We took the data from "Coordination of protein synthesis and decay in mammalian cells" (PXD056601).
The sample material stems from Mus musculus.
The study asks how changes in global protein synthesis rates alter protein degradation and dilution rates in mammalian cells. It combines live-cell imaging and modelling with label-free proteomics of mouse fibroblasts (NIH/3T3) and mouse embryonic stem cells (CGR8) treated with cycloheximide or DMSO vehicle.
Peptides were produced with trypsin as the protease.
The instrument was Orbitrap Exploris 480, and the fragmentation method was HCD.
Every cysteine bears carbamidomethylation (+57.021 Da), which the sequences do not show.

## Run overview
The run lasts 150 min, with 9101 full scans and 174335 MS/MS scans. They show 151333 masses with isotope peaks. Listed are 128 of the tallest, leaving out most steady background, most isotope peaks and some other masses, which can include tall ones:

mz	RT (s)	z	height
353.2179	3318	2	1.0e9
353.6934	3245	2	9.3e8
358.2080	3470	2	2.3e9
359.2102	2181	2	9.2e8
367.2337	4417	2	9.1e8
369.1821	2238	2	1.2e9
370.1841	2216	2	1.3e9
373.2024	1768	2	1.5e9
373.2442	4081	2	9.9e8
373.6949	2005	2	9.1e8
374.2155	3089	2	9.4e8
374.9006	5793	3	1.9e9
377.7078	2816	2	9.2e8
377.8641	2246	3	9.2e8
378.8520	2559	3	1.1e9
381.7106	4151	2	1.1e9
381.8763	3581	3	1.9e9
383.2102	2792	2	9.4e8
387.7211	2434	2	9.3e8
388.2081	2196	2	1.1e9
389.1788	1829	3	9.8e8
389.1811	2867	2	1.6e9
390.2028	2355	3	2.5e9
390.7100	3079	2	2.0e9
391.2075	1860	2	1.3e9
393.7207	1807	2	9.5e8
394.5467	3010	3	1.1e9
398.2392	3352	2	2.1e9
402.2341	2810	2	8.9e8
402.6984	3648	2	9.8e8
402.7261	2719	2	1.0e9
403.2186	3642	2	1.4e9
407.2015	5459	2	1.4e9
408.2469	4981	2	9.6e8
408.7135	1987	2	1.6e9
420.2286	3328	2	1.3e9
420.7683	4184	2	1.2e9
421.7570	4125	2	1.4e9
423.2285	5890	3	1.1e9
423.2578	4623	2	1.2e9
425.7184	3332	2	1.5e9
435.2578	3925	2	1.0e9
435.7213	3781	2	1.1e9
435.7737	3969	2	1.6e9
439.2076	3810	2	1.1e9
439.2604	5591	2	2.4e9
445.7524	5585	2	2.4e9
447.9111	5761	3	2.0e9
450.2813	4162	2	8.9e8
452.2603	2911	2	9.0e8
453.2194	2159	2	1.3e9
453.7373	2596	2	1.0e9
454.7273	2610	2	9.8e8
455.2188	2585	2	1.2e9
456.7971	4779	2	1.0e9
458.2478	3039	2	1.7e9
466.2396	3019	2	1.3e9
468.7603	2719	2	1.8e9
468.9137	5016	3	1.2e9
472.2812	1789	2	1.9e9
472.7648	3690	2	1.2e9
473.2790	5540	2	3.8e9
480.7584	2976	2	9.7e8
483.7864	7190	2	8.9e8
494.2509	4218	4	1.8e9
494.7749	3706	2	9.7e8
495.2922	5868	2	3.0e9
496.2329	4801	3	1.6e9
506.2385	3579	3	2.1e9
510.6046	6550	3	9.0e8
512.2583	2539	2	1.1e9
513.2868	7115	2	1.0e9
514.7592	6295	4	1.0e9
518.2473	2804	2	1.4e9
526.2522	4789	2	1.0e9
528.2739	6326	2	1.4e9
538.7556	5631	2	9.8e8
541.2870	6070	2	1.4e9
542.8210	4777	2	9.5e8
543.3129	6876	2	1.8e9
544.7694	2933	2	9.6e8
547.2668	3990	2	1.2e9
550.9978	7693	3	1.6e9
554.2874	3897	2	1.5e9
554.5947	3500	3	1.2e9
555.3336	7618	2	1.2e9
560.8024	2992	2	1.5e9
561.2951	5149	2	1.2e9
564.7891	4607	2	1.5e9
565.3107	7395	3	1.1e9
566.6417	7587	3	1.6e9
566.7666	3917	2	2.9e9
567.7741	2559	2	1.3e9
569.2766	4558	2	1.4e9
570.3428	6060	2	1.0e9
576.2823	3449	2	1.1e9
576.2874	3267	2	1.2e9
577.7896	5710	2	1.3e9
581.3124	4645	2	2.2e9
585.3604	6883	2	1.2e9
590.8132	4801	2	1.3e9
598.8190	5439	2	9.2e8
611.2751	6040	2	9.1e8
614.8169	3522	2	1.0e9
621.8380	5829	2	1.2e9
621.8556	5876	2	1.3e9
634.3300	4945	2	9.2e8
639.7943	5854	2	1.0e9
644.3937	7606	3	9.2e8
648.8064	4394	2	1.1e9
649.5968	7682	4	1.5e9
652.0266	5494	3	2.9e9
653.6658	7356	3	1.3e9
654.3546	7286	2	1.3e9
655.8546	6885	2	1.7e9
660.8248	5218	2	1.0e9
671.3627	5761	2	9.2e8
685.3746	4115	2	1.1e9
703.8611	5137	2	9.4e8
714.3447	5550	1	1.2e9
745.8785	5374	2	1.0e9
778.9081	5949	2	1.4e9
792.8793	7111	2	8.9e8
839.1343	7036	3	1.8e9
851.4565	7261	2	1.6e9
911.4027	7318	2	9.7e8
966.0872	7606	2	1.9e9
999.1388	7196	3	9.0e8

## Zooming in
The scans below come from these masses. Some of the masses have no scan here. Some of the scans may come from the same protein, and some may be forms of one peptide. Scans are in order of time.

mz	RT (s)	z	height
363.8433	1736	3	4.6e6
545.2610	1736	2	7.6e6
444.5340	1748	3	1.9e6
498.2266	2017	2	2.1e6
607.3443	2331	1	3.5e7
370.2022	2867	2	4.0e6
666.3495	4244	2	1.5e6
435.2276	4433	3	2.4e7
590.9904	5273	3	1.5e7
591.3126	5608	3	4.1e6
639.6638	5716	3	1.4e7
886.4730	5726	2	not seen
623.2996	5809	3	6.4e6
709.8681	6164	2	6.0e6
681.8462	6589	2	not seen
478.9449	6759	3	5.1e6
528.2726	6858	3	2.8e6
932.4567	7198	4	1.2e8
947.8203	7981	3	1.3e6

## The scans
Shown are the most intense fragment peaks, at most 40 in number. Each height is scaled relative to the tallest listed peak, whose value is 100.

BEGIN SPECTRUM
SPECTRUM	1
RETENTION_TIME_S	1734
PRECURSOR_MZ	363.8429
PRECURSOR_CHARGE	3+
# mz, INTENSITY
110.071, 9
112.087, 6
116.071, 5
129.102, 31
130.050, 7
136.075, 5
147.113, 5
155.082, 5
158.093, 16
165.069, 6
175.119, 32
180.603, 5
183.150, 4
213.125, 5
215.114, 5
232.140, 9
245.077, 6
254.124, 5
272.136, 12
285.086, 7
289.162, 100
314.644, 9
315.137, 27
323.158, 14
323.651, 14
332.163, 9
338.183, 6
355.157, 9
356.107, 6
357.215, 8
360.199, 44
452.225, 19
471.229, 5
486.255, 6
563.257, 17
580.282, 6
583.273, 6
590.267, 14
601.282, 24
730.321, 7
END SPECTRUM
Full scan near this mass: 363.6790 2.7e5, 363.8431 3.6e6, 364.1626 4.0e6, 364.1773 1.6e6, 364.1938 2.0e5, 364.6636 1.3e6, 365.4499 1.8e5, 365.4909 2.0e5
Labelled peaks: [(175.119, "y1"), (232.140, "y2"), (289.162, "y3"), (360.199, "y4"), (180.603, "y4++"), (357.215, "b3"), (486.255, "b4"), (601.282, "b5"), (730.321, "b6"), (158.093, "y1-NH3"), (215.114, "y2-NH3"), (272.136, "y3-NH3"), (471.229, "y5-H2O"), (583.273, "b5-H2O"), (245.077, "ED internal"), (112.087, "imm. R-NH3")]
Top hit: KVEEDEAGGR (prob. 99%)

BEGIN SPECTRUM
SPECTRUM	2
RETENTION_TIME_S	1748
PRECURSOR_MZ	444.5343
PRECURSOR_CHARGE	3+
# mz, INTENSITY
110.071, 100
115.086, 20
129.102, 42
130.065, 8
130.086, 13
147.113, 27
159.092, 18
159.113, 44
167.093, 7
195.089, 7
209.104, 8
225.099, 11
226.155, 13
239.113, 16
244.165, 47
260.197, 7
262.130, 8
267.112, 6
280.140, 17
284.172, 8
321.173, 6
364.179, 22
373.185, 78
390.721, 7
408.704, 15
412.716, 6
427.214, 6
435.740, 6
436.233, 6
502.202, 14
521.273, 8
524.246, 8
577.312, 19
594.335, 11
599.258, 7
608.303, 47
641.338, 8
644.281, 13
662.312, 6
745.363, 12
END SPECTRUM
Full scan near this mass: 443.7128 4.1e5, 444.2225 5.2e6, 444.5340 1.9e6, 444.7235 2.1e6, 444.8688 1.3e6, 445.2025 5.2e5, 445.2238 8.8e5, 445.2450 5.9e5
Labelled peaks: [(147.113, "y1"), (284.172, "y2"), (364.179, "y5++"), (239.113, "b2"), (129.102, "y1-H2O"), (130.086, "y1-NH3"), (524.246, "y4-NH3"), (262.130, "y4-H2O++"), (110.071, "imm. H"), (159.092, "imm. W")]
Top hit: THHDNWQEHK (prob. 90%)

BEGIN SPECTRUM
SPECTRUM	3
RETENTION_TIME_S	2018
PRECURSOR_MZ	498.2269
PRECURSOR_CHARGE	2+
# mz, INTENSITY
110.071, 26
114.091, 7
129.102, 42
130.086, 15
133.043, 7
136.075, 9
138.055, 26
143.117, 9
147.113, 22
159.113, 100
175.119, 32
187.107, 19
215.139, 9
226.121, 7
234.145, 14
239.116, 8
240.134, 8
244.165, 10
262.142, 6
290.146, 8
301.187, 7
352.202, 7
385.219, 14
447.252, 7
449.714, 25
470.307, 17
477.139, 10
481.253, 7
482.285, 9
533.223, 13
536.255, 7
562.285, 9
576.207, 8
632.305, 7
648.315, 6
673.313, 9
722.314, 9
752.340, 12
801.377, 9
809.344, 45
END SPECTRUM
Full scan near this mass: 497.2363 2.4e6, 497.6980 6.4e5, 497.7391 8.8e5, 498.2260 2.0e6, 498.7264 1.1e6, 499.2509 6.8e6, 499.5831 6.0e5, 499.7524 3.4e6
Labelled peaks: [(147.113, "y1"), (234.145, "y2"), (447.252, "y4"), (562.285, "y5"), (722.314, "y6"), (809.344, "y7"), (187.107, "b2"), (129.102, "y1-H2O"), (130.086, "y1-NH3"), (159.113, "a2"), (477.139, "SCDN internal"), (133.043, "imm. C(cam)")]
Top hit: SVSCDNVSK (prob. 99%)

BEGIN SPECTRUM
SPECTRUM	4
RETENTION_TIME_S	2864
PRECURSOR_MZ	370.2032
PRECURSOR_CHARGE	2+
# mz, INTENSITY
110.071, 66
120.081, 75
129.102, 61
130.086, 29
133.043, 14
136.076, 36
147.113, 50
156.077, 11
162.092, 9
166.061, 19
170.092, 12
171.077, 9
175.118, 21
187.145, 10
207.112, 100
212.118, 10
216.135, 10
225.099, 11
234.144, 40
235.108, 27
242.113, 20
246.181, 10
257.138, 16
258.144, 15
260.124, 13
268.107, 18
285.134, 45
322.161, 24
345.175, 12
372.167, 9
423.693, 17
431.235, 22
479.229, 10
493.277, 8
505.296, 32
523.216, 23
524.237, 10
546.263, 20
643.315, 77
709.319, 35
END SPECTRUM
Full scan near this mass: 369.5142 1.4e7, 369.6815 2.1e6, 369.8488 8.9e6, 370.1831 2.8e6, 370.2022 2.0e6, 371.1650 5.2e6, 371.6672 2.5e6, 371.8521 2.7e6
Labelled peaks: [(147.113, "y1"), (246.181, "y2"), (505.296, "y5"), (235.108, "b2"), (129.102, "y1-H2O"), (130.086, "y1-NH3"), (207.112, "a2"), (242.113, "STA-H2O internal"), (260.124, "STA internal"), (120.081, "imm. F")]
Top hit: SFSTAVK (prob. 90%)

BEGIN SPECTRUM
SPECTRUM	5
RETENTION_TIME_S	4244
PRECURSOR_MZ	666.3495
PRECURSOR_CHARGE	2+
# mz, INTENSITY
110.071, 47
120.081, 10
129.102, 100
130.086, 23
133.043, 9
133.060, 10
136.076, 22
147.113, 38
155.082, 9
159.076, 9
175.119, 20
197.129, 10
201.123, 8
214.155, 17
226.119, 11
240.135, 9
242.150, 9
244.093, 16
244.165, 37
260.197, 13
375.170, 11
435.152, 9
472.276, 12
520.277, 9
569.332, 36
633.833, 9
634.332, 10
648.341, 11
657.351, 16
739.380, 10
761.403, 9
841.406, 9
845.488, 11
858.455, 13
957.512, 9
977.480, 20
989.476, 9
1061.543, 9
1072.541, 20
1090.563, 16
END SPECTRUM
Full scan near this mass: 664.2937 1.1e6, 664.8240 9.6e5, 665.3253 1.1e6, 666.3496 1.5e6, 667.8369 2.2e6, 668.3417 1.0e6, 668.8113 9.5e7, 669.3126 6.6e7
Labelled peaks: [(147.113, "y1"), (244.165, "y2"), (858.455, "y8"), (957.512, "y9"), (1072.541, "y10"), (375.170, "b3"), (989.476, "b9"), (129.102, "y1-H2O"), (130.086, "y1-NH3"), (657.351, "precursor-H2O++")]
Top hit: MKDVTEGIDVPK (prob. 99%)

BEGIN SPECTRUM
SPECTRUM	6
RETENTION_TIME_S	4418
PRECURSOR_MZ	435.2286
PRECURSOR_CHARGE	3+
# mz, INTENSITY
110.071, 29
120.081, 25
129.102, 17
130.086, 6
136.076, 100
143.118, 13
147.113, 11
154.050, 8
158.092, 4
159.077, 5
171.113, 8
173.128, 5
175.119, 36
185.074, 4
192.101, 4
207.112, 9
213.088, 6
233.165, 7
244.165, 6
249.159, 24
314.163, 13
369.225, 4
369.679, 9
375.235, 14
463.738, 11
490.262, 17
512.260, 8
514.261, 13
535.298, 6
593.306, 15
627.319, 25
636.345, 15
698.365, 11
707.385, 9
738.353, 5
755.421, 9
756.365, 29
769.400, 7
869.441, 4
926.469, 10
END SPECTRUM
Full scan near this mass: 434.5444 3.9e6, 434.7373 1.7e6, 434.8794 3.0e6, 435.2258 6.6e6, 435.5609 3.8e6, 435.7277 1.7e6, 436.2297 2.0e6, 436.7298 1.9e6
Labelled peaks: [(175.119, "y1"), (375.235, "y3"), (490.262, "y4"), (627.319, "y5"), (314.163, "y5++"), (756.365, "y6"), (869.441, "y7"), (926.469, "y8"), (463.738, "y8++"), (514.261, "y9++"), (158.092, "y1-NH3"), (738.353, "y6-H2O"), (369.679, "y6-H2O++"), (249.159, "a2"), (143.118, "GL-CO internal"), (159.077, "TG internal"), (171.113, "GL internal"), (110.071, "imm. H"), (136.076, "imm. Y")]
Top hit: LYTGLEHDLSR (prob. 90%)

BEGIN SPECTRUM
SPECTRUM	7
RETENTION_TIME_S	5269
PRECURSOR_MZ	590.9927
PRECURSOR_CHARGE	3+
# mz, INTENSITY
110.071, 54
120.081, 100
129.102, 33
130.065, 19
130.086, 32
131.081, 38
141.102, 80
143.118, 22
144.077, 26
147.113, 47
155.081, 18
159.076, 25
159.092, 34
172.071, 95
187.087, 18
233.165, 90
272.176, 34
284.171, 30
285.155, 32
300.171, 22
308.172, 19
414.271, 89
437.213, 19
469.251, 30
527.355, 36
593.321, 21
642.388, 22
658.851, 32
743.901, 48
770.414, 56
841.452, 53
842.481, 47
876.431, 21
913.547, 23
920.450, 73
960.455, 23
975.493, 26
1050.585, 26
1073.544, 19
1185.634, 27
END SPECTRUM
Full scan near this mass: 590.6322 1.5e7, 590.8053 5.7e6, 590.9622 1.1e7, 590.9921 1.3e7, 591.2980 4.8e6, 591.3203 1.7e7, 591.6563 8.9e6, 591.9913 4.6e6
Labelled peaks: [(147.113, "y1"), (414.271, "y4"), (527.355, "y5"), (642.388, "y6"), (1050.585, "y10"), (658.851, "y12++"), (743.901, "y14++"), (172.071, "b2"), (285.155, "b3"), (129.102, "y1-H2O"), (130.086, "y1-NH3"), (144.077, "a2"), (308.172, "GIH internal"), (437.213, "GIHE internal"), (110.071, "imm. H")]
Top hit: NGIGIHEHASIDLPGIK (prob. 90%)

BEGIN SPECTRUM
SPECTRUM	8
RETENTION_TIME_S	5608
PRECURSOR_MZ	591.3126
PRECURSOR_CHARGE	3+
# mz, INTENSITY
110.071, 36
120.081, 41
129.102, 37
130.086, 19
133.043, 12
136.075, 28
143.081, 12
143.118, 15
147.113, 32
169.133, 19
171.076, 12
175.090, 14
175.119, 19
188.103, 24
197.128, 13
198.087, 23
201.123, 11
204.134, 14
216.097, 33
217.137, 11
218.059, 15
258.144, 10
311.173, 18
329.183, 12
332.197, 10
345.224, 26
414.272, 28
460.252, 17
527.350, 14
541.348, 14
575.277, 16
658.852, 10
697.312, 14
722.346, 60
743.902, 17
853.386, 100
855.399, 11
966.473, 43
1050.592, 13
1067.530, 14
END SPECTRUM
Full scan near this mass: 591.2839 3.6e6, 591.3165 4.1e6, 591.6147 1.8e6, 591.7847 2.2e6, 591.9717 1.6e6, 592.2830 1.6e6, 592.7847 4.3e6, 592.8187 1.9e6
Compared with scan 7, the neutral mass is about 0.96 Da heavier. The peaks in common include scan 7's y1, y4, y5, y10, y12++ and y14++.
Labelled peaks: [(147.113, "y1"), (414.272, "y4"), (527.350, "y5"), (1050.592, "y10"), (658.852, "y12++"), (743.902, "y14++"), (722.346, "b7"), (129.102, "y1-H2O"), (130.086, "y1-NH3"), (258.144, "a3"), (110.071, "imm. H")]
Top hit: N[+0.9840]GIGIHEHASIDLPGIK (prob. 85%); alternatively something else (prob. 15%)

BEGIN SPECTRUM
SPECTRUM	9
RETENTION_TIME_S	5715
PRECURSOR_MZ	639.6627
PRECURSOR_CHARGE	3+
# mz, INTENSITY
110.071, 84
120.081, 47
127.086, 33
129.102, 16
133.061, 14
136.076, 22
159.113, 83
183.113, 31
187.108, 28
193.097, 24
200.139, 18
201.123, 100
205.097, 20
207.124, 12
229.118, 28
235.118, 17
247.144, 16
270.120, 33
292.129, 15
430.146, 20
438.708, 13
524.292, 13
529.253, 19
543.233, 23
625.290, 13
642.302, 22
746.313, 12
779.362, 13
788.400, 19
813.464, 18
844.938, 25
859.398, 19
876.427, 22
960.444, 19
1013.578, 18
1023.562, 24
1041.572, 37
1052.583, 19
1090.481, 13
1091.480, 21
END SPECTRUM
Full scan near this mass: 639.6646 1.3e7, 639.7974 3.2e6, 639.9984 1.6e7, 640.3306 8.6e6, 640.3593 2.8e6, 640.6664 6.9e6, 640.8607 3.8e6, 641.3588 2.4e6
Labelled peaks: [(1041.572, "y9"), (779.362, "b7"), (876.427, "b8"), (438.708, "b8++"), (129.102, "y1-H2O"), (1023.562, "y9-H2O"), (859.398, "b8-NH3"), (960.444, "b9-NH3"), (136.076, "imm. Y")]
Top hit: GIDSSYRPTQKDVEPPK (prob. 40%); alternatively something else (prob. 60%)

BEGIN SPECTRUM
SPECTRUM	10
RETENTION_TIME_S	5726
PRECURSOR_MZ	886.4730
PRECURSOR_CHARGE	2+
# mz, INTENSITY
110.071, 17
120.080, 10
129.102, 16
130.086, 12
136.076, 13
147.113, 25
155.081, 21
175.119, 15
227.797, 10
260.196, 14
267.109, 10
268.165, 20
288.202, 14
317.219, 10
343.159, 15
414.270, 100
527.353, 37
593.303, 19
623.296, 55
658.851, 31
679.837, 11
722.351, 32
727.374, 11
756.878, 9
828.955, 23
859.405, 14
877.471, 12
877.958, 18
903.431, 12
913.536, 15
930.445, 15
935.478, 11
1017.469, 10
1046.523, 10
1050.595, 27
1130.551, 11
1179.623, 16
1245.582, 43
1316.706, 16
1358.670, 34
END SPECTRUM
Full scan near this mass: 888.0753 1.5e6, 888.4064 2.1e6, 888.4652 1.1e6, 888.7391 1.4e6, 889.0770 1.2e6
Same neutral mass as scan 8, at another charge, but 2 min later. The peaks in common include scan 8's b7, y1, y4, y5, y10 and y12++.
Labelled peaks: [(147.113, "y1"), (260.196, "y2"), (317.219, "y3"), (414.270, "y4"), (527.353, "y5"), (913.536, "y9"), (1050.595, "y10"), (1179.623, "y11"), (1316.706, "y12"), (658.851, "y12++"), (828.955, "y16++"), (343.159, "b4"), (593.303, "b6"), (722.351, "b7"), (859.405, "b8"), (930.445, "b9"), (1017.469, "b10"), (1130.551, "b11"), (1245.582, "b12"), (623.296, "b12++"), (1358.670, "b13"), (679.837, "b13++"), (756.878, "b15++"), (129.102, "y1-H2O"), (130.086, "y1-NH3"), (877.471, "precursor-H2O++"), (877.958, "precursor-NH3++"), (155.081, "PG internal"), (267.109, "HE internal"), (268.165, "LPG internal"), (110.071, "imm. H")]
Top hit: N[+0.9840]GIGIHEHASIDLPGIK (prob. 99%)

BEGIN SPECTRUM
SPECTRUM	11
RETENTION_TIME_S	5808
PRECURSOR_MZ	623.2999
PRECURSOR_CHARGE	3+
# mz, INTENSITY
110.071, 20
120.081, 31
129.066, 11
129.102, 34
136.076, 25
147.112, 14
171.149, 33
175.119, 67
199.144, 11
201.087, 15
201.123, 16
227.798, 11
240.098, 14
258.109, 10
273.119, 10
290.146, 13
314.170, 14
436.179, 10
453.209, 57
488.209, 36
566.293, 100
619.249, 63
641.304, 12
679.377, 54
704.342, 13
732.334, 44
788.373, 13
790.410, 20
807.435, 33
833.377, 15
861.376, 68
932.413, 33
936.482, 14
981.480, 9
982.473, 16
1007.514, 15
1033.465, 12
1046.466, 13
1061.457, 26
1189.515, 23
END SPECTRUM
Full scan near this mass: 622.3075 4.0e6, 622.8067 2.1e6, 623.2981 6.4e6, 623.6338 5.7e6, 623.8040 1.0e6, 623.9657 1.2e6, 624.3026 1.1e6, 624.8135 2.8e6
Labelled peaks: [(175.119, "y1"), (290.146, "y2"), (453.209, "y3"), (566.293, "y4"), (679.377, "y5"), (807.435, "y6"), (936.482, "y7"), (1007.514, "y8"), (488.209, "b4"), (619.249, "b5"), (732.334, "b6"), (861.376, "b7"), (932.413, "b8"), (1061.457, "b9"), (1189.515, "b10"), (273.119, "y2-NH3"), (436.179, "y3-NH3"), (790.410, "y6-NH3"), (704.342, "a6"), (833.377, "a7"), (1033.465, "a9"), (201.087, "EA internal"), (240.098, "EQ-H2O internal"), (258.109, "EQ internal"), (314.170, "IEA internal"), (136.076, "imm. Y")]
Top hit: SREDMIEAEQIIYDR (prob. 99%)

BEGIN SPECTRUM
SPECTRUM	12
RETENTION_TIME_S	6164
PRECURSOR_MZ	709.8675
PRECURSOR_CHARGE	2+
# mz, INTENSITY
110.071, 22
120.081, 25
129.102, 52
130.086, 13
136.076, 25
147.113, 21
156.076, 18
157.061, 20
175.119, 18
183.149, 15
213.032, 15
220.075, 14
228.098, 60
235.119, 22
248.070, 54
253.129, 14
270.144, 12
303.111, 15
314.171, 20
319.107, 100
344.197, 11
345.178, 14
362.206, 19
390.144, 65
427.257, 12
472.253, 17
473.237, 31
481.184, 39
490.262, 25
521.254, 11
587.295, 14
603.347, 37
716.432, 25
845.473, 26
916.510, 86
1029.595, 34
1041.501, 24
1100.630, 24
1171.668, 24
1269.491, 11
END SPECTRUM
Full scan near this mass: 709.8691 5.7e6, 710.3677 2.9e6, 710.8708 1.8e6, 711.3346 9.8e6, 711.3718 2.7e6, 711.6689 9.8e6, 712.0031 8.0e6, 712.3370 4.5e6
Labelled peaks: [(147.113, "y1"), (362.206, "y3"), (490.262, "y4"), (603.347, "y5"), (716.432, "y6"), (845.473, "y7"), (916.510, "y8"), (1029.595, "y9"), (1100.630, "y10"), (1171.668, "y11"), (248.070, "b2"), (319.107, "b3"), (390.144, "b4"), (129.102, "y1-H2O"), (130.086, "y1-NH3"), (344.197, "y3-H2O"), (345.178, "y3-NH3"), (472.253, "y4-H2O"), (473.237, "y4-NH3"), (220.075, "a2"), (303.111, "CAA internal"), (314.171, "IAE internal"), (427.257, "IAEL internal")]
Top hit: SCAAIAELLQQSK (prob. 99%)

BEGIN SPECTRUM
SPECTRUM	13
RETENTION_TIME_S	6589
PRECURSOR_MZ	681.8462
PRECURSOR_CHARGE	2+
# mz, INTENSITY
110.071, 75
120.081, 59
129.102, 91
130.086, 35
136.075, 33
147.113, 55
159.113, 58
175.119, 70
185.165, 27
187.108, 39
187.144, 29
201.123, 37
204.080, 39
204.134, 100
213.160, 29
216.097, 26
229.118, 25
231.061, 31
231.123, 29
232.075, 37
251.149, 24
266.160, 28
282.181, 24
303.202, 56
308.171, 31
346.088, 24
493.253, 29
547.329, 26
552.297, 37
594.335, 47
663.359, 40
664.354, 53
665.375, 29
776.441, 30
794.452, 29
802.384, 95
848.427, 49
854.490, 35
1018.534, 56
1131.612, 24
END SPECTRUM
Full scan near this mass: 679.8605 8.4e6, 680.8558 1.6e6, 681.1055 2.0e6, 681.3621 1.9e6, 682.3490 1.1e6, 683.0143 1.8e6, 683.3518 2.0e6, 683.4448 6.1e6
Labelled peaks: [(175.119, "y1"), (848.427, "y7"), (1018.534, "y9"), (1131.612, "y10"), (232.075, "b2"), (802.384, "b7"), (204.080, "a2")]
Top hit: CAIGLWTDISAR (prob. 80%); alternatively something else (prob. 20%)

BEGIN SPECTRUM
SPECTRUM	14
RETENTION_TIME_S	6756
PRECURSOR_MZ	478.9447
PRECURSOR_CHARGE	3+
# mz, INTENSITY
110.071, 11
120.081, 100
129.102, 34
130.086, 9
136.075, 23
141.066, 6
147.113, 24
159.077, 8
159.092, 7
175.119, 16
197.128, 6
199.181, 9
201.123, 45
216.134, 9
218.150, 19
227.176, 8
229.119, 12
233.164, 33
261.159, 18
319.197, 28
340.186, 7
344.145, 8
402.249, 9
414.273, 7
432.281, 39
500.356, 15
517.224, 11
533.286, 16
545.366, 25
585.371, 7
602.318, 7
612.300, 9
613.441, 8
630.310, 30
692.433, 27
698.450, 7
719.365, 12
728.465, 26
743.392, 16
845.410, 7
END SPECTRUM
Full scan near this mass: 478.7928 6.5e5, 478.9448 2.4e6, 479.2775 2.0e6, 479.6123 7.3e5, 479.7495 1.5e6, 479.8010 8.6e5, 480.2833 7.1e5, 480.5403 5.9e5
Labelled peaks: [(147.113, "y1"), (218.150, "y2"), (319.197, "y3"), (432.281, "y4"), (545.366, "y5"), (692.433, "y6"), (517.224, "b5"), (630.310, "b6"), (743.392, "b7"), (129.102, "y1-H2O"), (130.086, "y1-NH3"), (201.123, "y2-NH3"), (414.273, "y4-H2O"), (612.300, "b6-H2O"), (159.077, "a2"), (199.181, "LL-CO internal"), (216.134, "SK internal"), (227.176, "LL internal"), (233.164, "LF-CO internal"), (261.159, "LF internal"), (120.081, "imm. F")]
Top hit: GESKDLLFILTAK (prob. 99%)
Probable co-eluting peptide: DIDILIVR, charge 2, m/z 478.79; its peaks: y1 175.119, b2 229.119, b3 344.145, y4 500.356, y5 613.441, y6 728.465

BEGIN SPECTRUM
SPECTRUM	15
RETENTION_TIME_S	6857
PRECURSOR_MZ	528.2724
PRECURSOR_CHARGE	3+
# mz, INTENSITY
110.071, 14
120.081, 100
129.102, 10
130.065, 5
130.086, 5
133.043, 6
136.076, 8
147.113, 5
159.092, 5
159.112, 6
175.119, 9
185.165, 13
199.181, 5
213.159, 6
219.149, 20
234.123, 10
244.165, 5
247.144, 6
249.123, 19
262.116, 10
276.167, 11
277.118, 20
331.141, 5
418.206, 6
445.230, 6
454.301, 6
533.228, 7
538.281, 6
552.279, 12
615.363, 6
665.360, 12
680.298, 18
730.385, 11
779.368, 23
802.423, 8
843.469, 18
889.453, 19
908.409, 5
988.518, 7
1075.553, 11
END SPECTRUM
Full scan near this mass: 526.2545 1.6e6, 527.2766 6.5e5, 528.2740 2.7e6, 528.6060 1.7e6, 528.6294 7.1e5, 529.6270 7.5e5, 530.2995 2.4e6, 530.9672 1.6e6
Labelled peaks: [(175.119, "y1"), (276.167, "y2"), (552.279, "y4"), (665.360, "y5"), (802.423, "y6"), (889.453, "y7"), (445.230, "y7++"), (988.518, "y8"), (1075.553, "y9"), (538.281, "y9++"), (247.144, "b2"), (219.149, "a2"), (249.123, "FE-CO internal"), (277.118, "FE internal"), (110.071, "imm. H"), (120.081, "imm. F")]
Top hit: VFNFSVSHIFETR (prob. 99%)

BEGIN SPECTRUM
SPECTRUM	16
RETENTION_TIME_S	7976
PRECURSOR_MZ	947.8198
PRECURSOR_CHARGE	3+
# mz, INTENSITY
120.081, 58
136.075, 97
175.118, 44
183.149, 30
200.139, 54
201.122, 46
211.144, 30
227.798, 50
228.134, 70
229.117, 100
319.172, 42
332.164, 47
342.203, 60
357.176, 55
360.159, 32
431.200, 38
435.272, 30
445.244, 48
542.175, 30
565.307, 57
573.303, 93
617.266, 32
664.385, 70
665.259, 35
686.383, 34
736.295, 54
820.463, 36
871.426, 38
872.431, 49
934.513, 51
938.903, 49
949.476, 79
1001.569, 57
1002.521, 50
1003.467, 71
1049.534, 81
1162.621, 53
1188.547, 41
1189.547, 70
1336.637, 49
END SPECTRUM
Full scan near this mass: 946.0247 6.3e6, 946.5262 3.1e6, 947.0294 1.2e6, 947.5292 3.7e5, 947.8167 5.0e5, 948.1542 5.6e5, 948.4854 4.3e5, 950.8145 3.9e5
Labelled peaks: [(175.118, "y1"), (319.172, "y3"), (565.307, "y5"), (664.385, "y6"), (820.463, "y8"), (934.513, "y9"), (1049.534, "y10"), (1162.621, "y11"), (229.117, "b2"), (342.203, "b3"), (573.303, "y11-NH3++"), (201.122, "a2"), (120.081, "imm. F"), (136.075, "imm. Y")]
Top hit: VELLGETSIAECLTYLDNGVVFVGSR (prob. 90%)

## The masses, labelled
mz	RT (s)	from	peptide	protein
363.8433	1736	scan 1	KVEEDEAGGR	Ufd1
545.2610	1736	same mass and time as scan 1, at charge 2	KVEEDEAGGR	Ufd1
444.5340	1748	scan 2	THHDNWQEHK	Psme4
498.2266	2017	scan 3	SVSCDNVSK	Ints12
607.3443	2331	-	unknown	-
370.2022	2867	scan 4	SFSTAVK	Psme4
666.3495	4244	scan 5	MKDVTEGIDVPK	Ints12
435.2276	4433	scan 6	LYTGLEHDLSR	Psme4
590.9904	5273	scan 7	NGIGIHEHASIDLPGIK	Ddb1
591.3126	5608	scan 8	N[+0.9840]GIGIHEHASIDLPGIK	Ddb1
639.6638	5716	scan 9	GIDSSYRPTQKDVEPPK (only a guess)	Ints12, if the peptide is right
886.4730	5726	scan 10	N[+0.9840]GIGIHEHASIDLPGIK	Ddb1
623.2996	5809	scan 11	SREDMIEAEQIIYDR	Psme4
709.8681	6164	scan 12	SCAAIAELLQQSK	Psme4
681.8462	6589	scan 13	CAIGLWTDISAR (uncertain)	Ddb1, if the peptide is right
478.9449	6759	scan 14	GESKDLLFILTAK	Ddb1
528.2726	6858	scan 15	VFNFSVSHIFETR	Psme4
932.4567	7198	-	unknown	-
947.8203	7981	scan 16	VELLGETSIAECLTYLDNGVVFVGSR	Ddb1

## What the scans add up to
- Scans 2, 4, 6, 11, 12 and 15: 6 peptides of Proteasome activator complex subunit 4 (Psme4, Q5SSW2). These scans cover residues 609-621, 851-861, 1099-1111, 1298-1312, 1588-1594 and 1812-1821 of its 1843 residues.
- Scans 3 and 5: 2 peptides of Integrator complex subunit 12 (Ints12, Q9D168). These scans cover residues 104-115 and 375-383 of its 461 residues. Scan 9 may belong here too.
- Scans 7, 8, 10, 14 and 16: 3 peptides of DNA damage-binding protein 1 (Ddb1, Q3U1J4). These scans cover residues 71-83, 302-327 and 392-408 of its 1140 residues. Scan 13 may belong here too.